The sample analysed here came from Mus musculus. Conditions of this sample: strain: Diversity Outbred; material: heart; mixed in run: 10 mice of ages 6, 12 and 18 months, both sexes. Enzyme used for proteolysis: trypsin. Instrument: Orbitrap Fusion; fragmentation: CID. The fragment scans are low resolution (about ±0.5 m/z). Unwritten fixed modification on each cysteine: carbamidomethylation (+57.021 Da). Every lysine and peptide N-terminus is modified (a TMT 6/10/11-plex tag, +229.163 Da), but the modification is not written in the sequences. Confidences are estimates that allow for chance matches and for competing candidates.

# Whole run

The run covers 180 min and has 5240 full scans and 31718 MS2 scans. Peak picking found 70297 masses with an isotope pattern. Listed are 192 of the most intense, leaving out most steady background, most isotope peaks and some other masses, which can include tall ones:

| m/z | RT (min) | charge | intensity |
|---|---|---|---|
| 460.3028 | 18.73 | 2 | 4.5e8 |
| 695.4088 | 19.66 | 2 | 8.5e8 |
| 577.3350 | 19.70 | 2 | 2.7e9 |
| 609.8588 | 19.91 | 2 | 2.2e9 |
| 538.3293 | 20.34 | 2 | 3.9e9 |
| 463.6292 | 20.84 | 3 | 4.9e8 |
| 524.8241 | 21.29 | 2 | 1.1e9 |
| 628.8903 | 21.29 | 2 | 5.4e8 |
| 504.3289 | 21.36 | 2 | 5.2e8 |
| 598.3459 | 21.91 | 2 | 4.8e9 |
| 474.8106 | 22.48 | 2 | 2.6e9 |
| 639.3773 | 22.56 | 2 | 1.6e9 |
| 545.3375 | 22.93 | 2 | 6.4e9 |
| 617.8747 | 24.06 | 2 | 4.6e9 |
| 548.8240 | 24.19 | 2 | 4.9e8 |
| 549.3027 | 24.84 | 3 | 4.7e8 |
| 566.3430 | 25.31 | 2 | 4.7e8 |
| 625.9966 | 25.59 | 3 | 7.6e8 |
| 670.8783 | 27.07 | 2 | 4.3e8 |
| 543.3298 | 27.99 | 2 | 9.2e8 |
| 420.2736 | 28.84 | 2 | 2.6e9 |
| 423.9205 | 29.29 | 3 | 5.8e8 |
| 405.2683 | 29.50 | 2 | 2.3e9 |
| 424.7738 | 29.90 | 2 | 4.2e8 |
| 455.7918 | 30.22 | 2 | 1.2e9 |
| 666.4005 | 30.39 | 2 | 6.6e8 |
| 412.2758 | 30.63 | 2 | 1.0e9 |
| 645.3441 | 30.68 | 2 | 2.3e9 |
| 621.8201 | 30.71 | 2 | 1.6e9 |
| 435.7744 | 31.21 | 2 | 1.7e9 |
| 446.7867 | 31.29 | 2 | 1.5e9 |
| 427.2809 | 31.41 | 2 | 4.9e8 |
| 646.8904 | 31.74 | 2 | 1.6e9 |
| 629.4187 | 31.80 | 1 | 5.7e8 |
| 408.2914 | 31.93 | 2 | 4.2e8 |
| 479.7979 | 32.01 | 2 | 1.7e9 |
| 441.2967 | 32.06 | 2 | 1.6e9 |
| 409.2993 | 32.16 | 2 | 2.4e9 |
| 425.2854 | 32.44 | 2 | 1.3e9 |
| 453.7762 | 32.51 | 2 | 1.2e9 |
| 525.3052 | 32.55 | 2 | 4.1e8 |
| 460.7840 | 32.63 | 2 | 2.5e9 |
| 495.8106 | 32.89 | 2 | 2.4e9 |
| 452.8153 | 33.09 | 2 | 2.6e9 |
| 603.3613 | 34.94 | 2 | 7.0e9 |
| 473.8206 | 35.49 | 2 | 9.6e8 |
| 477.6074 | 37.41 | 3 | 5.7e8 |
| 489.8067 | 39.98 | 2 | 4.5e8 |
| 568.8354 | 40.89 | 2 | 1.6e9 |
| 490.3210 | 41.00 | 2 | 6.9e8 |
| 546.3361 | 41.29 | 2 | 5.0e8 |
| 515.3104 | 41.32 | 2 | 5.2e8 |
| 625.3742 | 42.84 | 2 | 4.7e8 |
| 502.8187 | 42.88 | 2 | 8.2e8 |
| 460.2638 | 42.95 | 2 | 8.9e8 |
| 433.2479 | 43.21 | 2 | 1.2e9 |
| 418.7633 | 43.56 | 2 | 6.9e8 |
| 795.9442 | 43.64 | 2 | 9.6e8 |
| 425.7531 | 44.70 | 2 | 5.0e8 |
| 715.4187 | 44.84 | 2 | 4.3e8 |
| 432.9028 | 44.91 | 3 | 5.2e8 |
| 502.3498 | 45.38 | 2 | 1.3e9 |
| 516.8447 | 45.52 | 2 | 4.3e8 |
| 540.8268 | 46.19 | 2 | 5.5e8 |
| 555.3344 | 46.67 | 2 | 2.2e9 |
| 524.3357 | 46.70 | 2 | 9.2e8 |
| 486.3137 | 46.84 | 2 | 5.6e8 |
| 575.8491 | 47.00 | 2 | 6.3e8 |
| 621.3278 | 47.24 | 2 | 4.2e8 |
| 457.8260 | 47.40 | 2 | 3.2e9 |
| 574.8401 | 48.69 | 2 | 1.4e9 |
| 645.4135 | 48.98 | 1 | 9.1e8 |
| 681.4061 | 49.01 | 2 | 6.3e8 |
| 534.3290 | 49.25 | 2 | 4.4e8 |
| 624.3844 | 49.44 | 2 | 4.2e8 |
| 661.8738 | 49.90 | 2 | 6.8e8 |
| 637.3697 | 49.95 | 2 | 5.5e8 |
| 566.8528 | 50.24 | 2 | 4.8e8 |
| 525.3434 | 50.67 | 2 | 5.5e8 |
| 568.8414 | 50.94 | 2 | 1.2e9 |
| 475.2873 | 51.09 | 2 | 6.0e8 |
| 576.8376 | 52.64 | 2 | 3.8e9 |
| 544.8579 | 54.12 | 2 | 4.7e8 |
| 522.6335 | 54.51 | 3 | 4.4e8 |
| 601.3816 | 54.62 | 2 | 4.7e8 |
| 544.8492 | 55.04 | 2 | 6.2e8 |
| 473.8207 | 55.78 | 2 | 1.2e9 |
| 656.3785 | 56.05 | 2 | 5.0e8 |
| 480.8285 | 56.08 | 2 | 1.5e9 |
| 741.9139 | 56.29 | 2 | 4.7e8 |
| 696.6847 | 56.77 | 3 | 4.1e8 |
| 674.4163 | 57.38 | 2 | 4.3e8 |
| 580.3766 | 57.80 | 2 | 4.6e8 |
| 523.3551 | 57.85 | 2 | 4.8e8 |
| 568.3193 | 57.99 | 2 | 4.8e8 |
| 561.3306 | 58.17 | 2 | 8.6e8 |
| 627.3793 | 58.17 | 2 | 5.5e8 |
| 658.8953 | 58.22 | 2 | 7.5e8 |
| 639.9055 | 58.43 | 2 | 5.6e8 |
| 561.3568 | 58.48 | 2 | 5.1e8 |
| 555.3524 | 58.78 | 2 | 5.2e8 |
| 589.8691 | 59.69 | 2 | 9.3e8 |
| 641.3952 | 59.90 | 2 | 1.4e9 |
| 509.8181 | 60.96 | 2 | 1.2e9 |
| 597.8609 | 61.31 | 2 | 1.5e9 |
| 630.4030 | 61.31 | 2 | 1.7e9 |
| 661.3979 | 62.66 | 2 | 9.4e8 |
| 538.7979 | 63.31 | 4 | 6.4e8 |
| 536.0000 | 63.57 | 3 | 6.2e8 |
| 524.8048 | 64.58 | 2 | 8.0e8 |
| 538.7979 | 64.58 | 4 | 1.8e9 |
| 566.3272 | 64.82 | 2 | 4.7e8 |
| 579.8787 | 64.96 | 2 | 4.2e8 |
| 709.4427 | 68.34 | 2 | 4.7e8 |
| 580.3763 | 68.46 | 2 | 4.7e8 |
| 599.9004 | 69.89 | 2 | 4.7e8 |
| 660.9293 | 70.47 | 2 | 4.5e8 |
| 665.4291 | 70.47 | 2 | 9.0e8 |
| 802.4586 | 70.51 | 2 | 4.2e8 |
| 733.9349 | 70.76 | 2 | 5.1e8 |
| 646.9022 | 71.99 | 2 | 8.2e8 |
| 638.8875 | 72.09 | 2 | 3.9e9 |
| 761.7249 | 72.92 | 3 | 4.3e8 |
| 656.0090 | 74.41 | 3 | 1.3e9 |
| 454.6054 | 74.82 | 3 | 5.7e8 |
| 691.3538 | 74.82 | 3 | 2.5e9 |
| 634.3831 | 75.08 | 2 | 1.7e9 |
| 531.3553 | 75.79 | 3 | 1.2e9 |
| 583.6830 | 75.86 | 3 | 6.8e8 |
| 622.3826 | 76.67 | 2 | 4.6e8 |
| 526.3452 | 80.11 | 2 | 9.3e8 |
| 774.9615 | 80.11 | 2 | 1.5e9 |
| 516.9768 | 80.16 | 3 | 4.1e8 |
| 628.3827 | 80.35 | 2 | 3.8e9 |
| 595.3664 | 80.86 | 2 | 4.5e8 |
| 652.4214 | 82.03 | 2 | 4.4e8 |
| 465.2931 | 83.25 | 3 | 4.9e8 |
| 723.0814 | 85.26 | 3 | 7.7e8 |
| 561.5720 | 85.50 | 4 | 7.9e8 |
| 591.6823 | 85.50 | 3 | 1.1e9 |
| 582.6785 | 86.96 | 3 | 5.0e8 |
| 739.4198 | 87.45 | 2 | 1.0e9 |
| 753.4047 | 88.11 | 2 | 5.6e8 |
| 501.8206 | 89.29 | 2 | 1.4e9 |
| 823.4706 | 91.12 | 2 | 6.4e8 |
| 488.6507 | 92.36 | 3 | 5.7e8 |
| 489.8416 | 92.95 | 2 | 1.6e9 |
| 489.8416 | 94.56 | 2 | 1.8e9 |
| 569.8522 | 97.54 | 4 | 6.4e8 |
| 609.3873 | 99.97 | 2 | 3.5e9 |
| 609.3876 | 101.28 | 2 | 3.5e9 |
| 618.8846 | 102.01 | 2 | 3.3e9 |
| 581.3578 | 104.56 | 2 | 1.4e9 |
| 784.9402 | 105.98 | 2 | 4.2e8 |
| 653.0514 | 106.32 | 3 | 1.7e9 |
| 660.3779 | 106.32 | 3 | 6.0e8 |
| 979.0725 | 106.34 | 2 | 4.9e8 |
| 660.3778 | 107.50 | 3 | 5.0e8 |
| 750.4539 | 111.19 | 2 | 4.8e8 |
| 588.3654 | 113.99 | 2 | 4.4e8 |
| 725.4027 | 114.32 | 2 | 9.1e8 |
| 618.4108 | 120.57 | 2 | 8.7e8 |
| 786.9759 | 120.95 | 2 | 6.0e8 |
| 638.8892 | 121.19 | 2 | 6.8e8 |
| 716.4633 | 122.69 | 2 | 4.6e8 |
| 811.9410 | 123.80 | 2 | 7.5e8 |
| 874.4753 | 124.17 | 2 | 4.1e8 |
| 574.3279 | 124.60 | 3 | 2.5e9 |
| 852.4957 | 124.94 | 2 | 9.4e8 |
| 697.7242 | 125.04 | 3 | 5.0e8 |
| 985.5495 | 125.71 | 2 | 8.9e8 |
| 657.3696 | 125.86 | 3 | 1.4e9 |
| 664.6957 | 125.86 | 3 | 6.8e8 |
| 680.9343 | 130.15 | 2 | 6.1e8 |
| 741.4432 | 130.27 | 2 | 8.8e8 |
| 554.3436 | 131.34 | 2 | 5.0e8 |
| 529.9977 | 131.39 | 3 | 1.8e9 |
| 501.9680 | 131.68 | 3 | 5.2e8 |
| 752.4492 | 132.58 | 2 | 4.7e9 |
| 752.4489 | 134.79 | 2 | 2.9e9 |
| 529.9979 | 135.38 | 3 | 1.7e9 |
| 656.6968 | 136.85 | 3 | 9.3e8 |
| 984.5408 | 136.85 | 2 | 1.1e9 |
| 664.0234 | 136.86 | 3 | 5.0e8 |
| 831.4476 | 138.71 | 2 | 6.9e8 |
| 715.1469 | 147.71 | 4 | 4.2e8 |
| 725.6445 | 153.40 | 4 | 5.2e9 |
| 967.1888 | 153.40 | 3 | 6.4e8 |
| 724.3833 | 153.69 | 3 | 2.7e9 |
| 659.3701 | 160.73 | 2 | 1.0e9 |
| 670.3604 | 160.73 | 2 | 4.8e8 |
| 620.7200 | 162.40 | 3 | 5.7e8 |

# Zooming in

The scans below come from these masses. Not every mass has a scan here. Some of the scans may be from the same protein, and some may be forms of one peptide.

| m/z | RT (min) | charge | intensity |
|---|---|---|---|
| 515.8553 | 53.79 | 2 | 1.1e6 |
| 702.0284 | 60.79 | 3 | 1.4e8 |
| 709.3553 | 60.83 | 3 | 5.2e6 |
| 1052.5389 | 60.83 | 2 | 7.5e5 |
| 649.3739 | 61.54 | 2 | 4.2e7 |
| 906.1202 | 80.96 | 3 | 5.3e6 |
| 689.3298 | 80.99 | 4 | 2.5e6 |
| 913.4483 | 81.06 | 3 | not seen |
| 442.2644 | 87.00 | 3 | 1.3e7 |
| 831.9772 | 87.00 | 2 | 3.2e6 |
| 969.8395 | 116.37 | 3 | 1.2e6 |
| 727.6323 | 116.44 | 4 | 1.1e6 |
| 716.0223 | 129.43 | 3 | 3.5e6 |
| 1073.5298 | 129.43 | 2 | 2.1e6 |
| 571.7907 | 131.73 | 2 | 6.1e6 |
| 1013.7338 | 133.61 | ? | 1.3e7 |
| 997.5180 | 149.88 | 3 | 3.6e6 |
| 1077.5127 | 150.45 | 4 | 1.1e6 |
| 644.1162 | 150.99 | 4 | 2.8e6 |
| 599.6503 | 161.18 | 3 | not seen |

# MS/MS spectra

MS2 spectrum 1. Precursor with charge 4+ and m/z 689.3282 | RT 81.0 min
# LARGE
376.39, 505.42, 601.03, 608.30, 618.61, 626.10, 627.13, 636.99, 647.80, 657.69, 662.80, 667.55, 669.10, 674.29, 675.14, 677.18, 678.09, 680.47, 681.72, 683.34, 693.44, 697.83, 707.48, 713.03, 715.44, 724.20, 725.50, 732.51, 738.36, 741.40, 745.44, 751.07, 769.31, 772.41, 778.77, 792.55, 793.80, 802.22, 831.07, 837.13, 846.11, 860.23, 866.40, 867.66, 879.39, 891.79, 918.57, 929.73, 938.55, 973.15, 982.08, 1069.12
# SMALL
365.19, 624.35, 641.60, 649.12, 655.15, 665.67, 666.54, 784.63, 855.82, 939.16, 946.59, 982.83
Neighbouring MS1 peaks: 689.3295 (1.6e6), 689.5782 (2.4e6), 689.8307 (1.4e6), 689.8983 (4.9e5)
Peptide candidates:
1) FDSNVSGQSSFGTSPAADNIEK with a calcium ion in place of two protons (+37.947 Da); the site is not settled | 0.40
Ion assignments: b12-18^2 at 713.03, y14^2 at 846.11, y4 at 732.51, y2 at 505.42, y17^2 at 982.08, b5 at 792.55, y3 at 618.61, b4 or b11^2 at 693.44, y1 at 376.39, b13^2 at 772.41, y16^2 or y6-18 at 938.55, b19^2 at 1069.12, b7-18 at 918.57

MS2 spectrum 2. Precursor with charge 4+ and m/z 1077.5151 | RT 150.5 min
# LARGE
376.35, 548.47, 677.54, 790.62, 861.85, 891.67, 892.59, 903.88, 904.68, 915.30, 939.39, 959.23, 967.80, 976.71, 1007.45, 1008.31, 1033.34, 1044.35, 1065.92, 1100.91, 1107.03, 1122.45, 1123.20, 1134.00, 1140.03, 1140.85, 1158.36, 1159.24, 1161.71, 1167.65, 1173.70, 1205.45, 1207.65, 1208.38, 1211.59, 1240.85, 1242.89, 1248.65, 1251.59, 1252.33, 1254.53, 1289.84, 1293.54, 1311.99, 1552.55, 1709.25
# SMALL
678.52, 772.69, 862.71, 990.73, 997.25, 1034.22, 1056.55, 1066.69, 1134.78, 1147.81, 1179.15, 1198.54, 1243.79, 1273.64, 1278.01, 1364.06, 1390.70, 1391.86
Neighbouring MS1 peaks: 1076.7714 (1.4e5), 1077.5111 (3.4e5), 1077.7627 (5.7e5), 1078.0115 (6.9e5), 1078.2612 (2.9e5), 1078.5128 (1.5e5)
Peptide candidates:
1) QAIDDDCNQTGQM[Oxidation]TAGLLDWPQGTFASQVTLEGDK with a sodium ion in place of a proton (+21.982 Da); the site is not settled | 0.90
Ion assignments: y18^2 at 1122.45, y6 at 891.67, y4 at 677.54, y3 at 548.47, b19^2 at 1158.36, y17^2 at 1065.92, y21^2 at 1242.89, b8 at 1161.71, b16^2 at 976.71, y22^2 at 1293.54, y6 iso1 at 892.59, b29^2 at 1709.25, b9 at 1289.84, b17^2 at 1033.34, y1 at 376.35, y5 at 790.62, y16^2 at 997.25, y7 at 990.73, y4 iso1 at 678.52, b22^2 at 1364.06, b10 at 1390.70, y20-18^2 at 1198.54

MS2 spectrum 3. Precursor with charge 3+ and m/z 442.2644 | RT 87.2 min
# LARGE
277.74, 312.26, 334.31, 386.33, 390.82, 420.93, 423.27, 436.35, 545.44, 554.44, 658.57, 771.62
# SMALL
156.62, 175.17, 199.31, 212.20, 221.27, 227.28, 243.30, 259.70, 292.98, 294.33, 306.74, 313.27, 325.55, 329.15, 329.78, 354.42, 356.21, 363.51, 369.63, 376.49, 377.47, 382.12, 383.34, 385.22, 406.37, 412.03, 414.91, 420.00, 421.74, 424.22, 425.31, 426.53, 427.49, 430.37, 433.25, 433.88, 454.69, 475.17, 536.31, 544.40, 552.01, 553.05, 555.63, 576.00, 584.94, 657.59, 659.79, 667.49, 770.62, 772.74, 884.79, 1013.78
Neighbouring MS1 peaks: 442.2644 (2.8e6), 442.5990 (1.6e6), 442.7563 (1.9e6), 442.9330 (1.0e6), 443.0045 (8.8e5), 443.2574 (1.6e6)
Peptide candidates:
1) SLDLLLEHR | 0.99
Ion assignments: y4 at 554.44, b4 at 658.57, y2 at 312.26, b3 at 545.44, b5 at 771.62, y6^2 at 390.82, y4^2 at 277.74, y5^2 at 334.31, y3-18 at 423.27, b5^2 at 386.33, precursor-18^3 at 436.35, y5 at 667.49, y1 at 175.17, b8^2 at 576.00, b7 at 1013.78, b2 at 430.37, y2-18 at 294.33, b6-18^2 at 433.88, y3^2 at 221.27, b6 at 884.79, b4^2 at 329.78, y4 iso1 at 555.63, b5 iso1 at 772.74

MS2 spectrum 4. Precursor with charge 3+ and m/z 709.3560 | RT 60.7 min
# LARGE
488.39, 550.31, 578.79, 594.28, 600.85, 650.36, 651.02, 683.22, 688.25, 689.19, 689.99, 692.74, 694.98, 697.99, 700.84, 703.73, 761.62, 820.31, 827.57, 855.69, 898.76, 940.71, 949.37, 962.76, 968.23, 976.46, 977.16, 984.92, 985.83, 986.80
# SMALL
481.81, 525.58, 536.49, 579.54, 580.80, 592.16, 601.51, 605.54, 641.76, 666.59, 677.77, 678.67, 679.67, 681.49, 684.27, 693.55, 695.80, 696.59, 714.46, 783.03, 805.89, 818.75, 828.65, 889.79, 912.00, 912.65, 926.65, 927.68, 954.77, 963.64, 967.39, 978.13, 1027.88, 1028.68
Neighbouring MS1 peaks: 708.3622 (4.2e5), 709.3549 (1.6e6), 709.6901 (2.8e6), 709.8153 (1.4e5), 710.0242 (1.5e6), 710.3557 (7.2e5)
Peptide candidates: none found

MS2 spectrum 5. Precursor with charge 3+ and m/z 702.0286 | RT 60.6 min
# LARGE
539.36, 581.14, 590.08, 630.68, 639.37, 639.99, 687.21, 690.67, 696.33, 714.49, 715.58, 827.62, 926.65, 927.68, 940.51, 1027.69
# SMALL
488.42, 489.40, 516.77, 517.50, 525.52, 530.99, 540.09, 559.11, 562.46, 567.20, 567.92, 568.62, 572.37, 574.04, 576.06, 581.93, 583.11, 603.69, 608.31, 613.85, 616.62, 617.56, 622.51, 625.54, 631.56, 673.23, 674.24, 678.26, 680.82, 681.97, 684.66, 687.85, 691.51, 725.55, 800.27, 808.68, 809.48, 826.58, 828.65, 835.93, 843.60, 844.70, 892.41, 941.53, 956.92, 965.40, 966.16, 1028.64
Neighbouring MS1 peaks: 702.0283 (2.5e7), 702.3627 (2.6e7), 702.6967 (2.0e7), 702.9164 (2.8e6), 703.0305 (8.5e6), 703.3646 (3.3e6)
Peptide candidates:
1) TCAYTNHTVLPEALER | 0.99
Ion assignments: y12^2 at 690.67, b8^2 at 590.08, y6 at 714.49, y8 at 926.65, y7 at 827.62, y9 at 1027.69, b6 at 940.51, b9^2 at 639.37, y8 iso1 at 927.68, b7^2 at 539.36, y6 iso1 at 715.58, y7 iso1 at 828.65, y9 iso1 at 1028.64, y5 at 617.56, y10-18^2 at 574.04, y4 at 488.42, b6 iso1 at 941.53, b5 at 826.58, b4 at 725.55, b3 at 562.46, b13^2 at 844.70, y4 iso1 at 489.40

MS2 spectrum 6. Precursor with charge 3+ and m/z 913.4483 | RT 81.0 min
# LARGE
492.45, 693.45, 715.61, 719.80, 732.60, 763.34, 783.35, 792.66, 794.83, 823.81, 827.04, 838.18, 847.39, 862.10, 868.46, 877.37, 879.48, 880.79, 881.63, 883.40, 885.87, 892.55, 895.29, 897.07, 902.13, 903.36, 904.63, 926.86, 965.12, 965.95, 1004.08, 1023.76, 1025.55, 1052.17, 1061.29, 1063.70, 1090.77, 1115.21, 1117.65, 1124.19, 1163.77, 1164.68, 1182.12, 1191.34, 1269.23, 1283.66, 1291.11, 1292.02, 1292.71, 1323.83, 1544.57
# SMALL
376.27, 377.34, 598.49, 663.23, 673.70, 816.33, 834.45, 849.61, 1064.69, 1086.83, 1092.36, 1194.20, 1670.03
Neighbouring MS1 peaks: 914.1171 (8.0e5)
Peptide candidates: not identified

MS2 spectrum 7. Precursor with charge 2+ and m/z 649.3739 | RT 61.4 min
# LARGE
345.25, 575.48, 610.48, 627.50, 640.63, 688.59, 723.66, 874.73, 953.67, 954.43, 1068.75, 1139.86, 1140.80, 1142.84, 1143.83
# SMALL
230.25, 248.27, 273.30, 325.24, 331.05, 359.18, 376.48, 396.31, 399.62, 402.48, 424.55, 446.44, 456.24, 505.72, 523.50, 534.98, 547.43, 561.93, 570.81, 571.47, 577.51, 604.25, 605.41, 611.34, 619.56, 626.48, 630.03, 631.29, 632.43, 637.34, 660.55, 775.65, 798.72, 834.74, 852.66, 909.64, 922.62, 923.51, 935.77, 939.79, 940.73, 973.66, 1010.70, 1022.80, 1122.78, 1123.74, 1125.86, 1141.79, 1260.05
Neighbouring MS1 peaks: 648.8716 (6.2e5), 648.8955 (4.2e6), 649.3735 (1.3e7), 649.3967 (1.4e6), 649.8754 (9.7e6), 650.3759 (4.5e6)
Peptide candidates:
1) DTESLFK | 0.85
Ion assignments: y6 at 953.67, b1 at 345.25, precursor-18^2 at 640.63, y4 at 723.66, b3 at 575.48, y2 at 523.50, y1 at 376.48, y5 at 852.66, b6 at 922.62, b5 at 775.65, b2 at 446.44, y6-18 at 935.77, y3-17 at 619.56, a3 at 547.43, b6 iso1 at 923.51

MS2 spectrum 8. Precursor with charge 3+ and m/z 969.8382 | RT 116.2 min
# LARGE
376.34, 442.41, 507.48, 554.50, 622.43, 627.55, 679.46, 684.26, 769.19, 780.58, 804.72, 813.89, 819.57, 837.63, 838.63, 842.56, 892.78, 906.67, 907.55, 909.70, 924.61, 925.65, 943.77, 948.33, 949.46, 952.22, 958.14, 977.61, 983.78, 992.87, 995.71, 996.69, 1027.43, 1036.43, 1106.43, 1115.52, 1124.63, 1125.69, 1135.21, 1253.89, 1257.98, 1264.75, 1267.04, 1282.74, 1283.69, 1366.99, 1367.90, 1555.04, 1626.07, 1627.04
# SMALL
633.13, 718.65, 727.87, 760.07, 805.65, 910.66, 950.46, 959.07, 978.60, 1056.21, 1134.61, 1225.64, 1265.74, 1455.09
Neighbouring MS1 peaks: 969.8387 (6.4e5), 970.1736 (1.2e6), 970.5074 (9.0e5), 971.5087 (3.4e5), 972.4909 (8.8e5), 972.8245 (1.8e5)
Peptide candidates:
1) VIPAADLSEQISTAGTEASGTGN[Deamidated]MK | 0.95
Ion assignments: b14-18^2 at 804.72, y6 at 837.63, b17-18^2 at 948.33, b19^2 at 1036.43, b11^2 at 684.26, b11 at 1366.99, b24^2 at 1267.04, y7 at 924.61, y4 at 679.46, b21^2 at 1115.52, b18^2 at 992.87, y8 at 995.71, b14 at 1626.07, y11 at 1282.74, b11 iso1 at 1367.90, b18-18^2 at 983.78, b9 at 1125.69, y5 at 780.58, y1 at 376.34, b24-18^2 at 1257.98, b2 at 442.41, y6 iso1 at 838.63, b16^2 at 892.78, b14 iso1 at 1627.04, y11-18 at 1264.75, y7-17 at 907.55, y7 iso1 at 925.65, y8-18 at 977.61, b21-18^2 at 1106.43, b10 at 1253.89, b13-18^2 at 769.19, b7 at 909.70, y11 iso1 at 1283.69, y3 at 622.43, y2 at 507.48, y9 at 1124.63, b14^2 at 813.89, y7-18 at 906.67, b13 at 1555.04, b12^2 or y13^2 at 727.87, y10 at 1225.64, b12-18^2 at 718.65

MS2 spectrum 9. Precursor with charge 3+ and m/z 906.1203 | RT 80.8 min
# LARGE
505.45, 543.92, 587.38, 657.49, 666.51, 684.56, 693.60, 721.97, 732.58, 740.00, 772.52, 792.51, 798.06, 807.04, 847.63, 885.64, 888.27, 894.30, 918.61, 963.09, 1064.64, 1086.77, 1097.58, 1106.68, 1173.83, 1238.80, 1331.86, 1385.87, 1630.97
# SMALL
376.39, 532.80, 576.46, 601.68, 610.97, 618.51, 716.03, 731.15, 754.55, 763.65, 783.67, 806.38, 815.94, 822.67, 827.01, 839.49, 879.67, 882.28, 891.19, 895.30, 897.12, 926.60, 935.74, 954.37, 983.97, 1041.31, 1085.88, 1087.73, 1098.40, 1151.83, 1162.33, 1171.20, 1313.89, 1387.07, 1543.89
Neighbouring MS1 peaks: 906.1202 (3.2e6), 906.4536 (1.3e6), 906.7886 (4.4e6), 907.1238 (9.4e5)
Peptide candidates:
1) FDSNVSGQSSFGTSPAADNIEK | 0.99
Ion assignments: y8 at 1086.77, b14-18^2 at 807.04, b20^2 at 1106.68, b5 at 792.51, y8^2 at 543.92, b11-18^2 at 684.56, y2 at 505.45, b8 at 1064.64, y11^2 at 666.51, y5 at 847.63, y9 at 1173.83, b11 at 1385.87, b14 at 1630.97, y6 or b7-18 at 918.61, b20-18^2 at 1097.58, y11-18^2 at 657.49, b11^2 or b4 at 693.60, b10 at 1238.80, y11 at 1331.86, y9^2 at 587.38, y12^2 at 740.00, b13^2 at 772.52, b12^2 at 721.97, y17^2 at 963.09, y4 at 732.58, b17-18^2 at 926.60, y8 iso1 at 1087.73, b13-18^2 at 763.65, b6 at 879.67, b17^2 at 935.74, y15^2 or b16-18^2 at 891.19, b13 at 1543.89, y14^2 at 827.01, y13^2 at 783.67, b14^2 at 815.94, b9 at 1151.83, y11-18 at 1313.89, y1 at 376.39, y15-18^2 at 882.28, b9^2 at 576.46, y12-18^2 at 731.15, y3 at 618.51, b19-18^2 at 1041.31

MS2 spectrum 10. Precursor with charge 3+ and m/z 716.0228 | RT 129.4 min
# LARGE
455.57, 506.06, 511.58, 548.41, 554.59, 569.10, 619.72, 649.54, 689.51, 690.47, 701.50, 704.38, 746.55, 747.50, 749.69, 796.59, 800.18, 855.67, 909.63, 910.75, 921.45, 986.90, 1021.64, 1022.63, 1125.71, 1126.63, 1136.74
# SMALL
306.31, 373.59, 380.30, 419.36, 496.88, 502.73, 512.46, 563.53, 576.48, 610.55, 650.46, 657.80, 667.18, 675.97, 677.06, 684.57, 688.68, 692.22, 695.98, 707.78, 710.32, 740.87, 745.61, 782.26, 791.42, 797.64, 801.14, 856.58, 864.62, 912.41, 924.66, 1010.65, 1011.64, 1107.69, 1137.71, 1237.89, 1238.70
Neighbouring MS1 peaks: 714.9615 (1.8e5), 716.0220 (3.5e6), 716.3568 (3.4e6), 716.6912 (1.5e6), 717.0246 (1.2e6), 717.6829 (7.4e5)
Peptide candidates:
1) TNMLGYTDPQFTELMR | 0.99
Ion assignments: y8^2 at 511.58, y8 at 1021.64, b5 at 746.55, b8 at 1125.71, b6^2 at 455.57, y8 iso1 at 1022.63, b15^2 at 986.90, b14^2 at 921.45, b4 at 689.51, b7^2 at 506.06, b8 iso1 at 1126.63, b8-18^2 at 554.59, b11^2 at 749.69, b6 at 909.63, y9 at 1136.74, y9^2 at 569.10, b13-18^2 at 855.67, y6 at 796.59, b12^2 at 800.18, y5 at 649.54, y10^2 at 619.72, b5 iso1 at 747.50, b6 iso1 at 910.75, y4 at 548.41, b4 iso1 at 690.47, y3 at 419.36, y9 iso1 at 1137.71, b7 at 1010.65, b10-18^2 at 667.18, b13^2 at 864.62, b3 at 576.48, b8^2 at 563.53, y2 at 306.31, y6 iso1 at 797.64, y5 iso1 at 650.46, y10-18^2 at 610.55, b7 iso1 at 1011.64, b10^2 at 675.97, y7 at 924.66, b8-18 at 1107.69

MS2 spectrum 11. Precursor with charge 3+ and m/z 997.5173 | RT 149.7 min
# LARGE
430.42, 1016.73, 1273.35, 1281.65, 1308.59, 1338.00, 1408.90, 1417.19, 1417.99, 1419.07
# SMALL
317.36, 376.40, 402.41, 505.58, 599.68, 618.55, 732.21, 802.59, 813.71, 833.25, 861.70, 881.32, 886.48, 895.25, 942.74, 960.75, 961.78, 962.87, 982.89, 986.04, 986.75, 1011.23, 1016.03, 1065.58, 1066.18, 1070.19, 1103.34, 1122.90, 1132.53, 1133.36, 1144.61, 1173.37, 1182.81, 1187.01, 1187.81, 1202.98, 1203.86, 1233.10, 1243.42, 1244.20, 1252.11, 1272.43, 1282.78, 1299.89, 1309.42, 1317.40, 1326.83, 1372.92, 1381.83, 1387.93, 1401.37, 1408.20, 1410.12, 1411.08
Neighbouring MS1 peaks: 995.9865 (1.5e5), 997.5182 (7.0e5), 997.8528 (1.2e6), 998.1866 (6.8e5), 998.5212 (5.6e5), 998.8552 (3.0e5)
Peptide candidates: no reliable match

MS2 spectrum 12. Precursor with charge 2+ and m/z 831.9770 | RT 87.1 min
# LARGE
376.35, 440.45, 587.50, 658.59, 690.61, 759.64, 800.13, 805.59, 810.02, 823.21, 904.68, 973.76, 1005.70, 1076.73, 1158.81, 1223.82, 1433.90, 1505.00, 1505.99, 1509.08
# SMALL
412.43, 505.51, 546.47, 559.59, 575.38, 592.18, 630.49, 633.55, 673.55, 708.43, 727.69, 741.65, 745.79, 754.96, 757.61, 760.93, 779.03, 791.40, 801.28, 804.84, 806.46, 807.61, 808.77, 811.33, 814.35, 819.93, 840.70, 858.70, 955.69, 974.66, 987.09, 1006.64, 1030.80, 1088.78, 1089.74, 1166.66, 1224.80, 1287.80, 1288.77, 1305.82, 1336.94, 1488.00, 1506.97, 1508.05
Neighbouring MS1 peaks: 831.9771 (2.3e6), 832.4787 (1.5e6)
Peptide candidates:
1) PIFATVDGQEK | 0.99
Ion assignments: y4 at 690.61, b7 at 973.76, y9 at 1223.82, precursor-18^2 at 823.21, y8 at 1076.73, y7 at 1005.70, b3 at 587.50, y5 at 805.59, b4 at 658.59, b5 at 759.64, b2 at 440.45, y6 at 904.68, y1 at 376.35, b9 at 1158.81, b10 at 1287.80, b6 at 858.70, a2 at 412.43, a3 at 559.59, y2 at 505.51, b6-18 at 840.70, y5 iso1 at 806.46, y9 iso1 at 1224.80, y10 at 1336.94, y4-17 at 673.55, b7-18 at 955.69, y7 iso1 at 1006.64, b5-18 at 741.65, y3 at 633.55, b10 iso1 at 1288.77, a4 at 630.49, b7 iso1 at 974.66, b8 at 1030.80

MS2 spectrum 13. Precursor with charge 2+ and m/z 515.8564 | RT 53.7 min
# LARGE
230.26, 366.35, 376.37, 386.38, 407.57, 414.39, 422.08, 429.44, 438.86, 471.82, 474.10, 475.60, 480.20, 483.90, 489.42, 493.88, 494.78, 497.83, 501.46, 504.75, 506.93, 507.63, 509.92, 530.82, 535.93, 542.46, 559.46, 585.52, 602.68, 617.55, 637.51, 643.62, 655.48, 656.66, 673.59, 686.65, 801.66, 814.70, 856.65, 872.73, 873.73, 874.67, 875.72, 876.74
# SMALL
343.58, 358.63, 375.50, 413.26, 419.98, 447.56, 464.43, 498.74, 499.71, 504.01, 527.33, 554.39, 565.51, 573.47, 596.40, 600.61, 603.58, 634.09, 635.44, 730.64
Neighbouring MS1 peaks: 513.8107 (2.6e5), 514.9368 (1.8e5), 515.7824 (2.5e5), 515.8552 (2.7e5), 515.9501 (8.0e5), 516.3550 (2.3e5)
Peptide candidates: no peptide assigned

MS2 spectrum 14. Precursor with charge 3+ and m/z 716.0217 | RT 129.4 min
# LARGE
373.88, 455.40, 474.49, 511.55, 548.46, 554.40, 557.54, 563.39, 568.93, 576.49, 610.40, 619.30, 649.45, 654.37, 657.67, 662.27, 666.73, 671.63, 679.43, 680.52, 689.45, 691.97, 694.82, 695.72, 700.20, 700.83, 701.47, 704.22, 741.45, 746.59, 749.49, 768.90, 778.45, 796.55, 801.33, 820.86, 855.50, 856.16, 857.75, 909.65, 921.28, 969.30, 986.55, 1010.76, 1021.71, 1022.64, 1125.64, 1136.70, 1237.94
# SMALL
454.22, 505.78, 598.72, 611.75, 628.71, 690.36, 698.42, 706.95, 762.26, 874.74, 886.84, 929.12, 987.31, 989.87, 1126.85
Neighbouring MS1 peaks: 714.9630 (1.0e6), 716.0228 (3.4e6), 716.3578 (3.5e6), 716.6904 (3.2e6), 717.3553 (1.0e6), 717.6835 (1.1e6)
The same precursor as scan 10 and at about the same time. The peaks in common include scan 10's b15^2, y4, y5, y6, y8, y8^2, y9 and y9^2.
Peptide candidates:
1) TNMLGYTDPQFTELMR | 0.99
Ion assignments: y8^2 at 511.55, y8 at 1021.71, b8 at 1125.64, b4 at 689.45, b14^2 at 921.28, b6 at 909.65, b5 at 746.59, b6^2 at 455.40, y9 at 1136.70, y5 at 649.45, b5^2 at 373.88, b11^2 at 749.49, y9^2 at 568.93, b15^2 at 986.55, b8-18^2 at 554.40, b7 at 1010.76, b3 at 576.49, y6 at 796.55, y4 at 548.46, b8^2 at 563.39, y8 iso1 at 1022.64, b4 iso1 at 690.36

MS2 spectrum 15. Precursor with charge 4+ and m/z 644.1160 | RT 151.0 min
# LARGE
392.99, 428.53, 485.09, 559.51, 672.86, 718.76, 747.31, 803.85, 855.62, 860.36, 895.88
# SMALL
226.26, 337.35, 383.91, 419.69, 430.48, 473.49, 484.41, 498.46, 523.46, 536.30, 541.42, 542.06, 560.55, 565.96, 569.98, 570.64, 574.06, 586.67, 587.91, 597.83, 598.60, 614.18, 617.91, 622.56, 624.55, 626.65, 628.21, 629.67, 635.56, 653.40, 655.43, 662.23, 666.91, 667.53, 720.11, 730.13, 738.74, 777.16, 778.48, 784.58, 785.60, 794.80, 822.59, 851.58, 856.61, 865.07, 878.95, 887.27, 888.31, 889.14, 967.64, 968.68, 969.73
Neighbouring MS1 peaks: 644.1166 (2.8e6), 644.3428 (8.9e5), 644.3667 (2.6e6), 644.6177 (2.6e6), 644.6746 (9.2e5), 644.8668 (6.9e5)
Peptide candidates:
1) SLEPQALLGLQNLYHLHLER | 0.99
Ion assignments: y12^2 or b12^2 at 747.31, y13^2 at 803.85, b6^2 at 428.53, y15^2 at 895.88, y14^2 at 860.36, b3 at 559.51, y17^3 at 672.86, b6 at 855.62, y11^2 at 718.76, b5^2 at 392.99, y10^2 at 662.23, b7 at 968.68, b6 iso1 at 856.61, b5 at 784.58, y7^2 at 484.41, b3 iso1 at 560.55, b7 iso1 at 969.73, b5 iso1 at 785.60

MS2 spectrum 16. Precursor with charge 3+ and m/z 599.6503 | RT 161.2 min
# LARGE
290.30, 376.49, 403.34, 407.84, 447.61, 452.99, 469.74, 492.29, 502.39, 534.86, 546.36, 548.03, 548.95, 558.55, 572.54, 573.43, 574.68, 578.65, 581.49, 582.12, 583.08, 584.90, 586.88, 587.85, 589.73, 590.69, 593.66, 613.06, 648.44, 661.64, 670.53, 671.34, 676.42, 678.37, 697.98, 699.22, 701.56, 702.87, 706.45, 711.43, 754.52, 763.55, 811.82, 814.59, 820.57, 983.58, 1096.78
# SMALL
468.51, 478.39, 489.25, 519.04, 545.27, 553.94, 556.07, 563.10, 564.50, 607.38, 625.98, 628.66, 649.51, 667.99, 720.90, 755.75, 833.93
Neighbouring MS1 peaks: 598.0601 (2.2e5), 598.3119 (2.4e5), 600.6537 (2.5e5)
Peptide candidates:
1) DFN[Deamidated]VGGYIQAVLDR | 0.85
Ion assignments: y6 at 701.56, b11^2 at 697.98, b10^2 at 648.44, b7 at 983.58, b8^2 at 548.95, y5 at 573.43, b2 or b7^2 at 492.29, b12^2 at 754.52, y4 at 502.39, y3 at 403.34, b6 at 820.57, y7 at 814.59, y7^2 at 407.84, y10^2 at 546.36, b8 at 1096.78, y2 at 290.30, b4 at 706.45, b9^2 at 613.06, b5 at 763.55, y8^2 at 489.25, b3 at 607.38

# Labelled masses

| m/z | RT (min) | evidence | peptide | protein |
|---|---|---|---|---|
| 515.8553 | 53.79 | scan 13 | unknown | - |
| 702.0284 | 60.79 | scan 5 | TCAYTNHTVLPEALER | Pygm (or a close relative) |
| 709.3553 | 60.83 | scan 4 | unknown | - |
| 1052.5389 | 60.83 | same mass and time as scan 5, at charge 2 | TCAYTNHTVLPEALER | Pygm (or a close relative) |
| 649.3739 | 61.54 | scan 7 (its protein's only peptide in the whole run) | DTESLFK | Iffo1 (rests on one peptide) |
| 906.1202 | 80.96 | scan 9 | FDSNVSGQSSFGTSPAADNIEK | Ociad1 |
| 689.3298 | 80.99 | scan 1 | FDSNVSGQSSFGTSPAADNIEK and a calcium ion in place of two protons (+37.947 Da), position not fixed by the fragments (only a guess) | Ociad1, if the peptide is right |
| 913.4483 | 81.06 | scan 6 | unknown | - |
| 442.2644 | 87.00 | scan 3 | SLDLLLEHR | Macrod1 |
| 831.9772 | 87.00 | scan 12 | PIFATVDGQEK | Pmpca |
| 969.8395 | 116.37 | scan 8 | VIPAADLSEQISTAGTEASGTGN[Deamidated]MK | Pygm |
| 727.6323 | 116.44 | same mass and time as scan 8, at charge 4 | VIPAADLSEQISTAGTEASGTGN[Deamidated]MK | Pygm |
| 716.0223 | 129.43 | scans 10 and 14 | TNMLGYTDPQFTELMR | Cs |
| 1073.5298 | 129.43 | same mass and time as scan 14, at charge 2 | TNMLGYTDPQFTELMR | Cs |
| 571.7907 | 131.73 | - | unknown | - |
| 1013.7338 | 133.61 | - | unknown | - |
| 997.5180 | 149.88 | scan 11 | unknown | - |
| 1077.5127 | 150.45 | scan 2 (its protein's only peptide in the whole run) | QAIDDDCNQTGQM[Oxidation]TAGLLDWPQGTFASQVTLEGDK and a sodium ion in place of a proton (+21.982 Da), position not fixed by the fragments | Etfb (rests on one peptide) |
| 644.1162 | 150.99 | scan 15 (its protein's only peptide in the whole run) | SLEPQALLGLQNLYHLHLER | Igfals (rests on one peptide) |
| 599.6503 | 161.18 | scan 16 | DFN[Deamidated]VGGYIQAVLDR | Pygm |

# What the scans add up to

- Scans 5, 8 and 16: 3 peptides of Glycogen phosphorylase, muscle form (Pygm, Q9WUB3). These scans cover residues 257-270, 372-387 and 657-681 of its 842 residues. 1 of the peptides could also come from a close relative.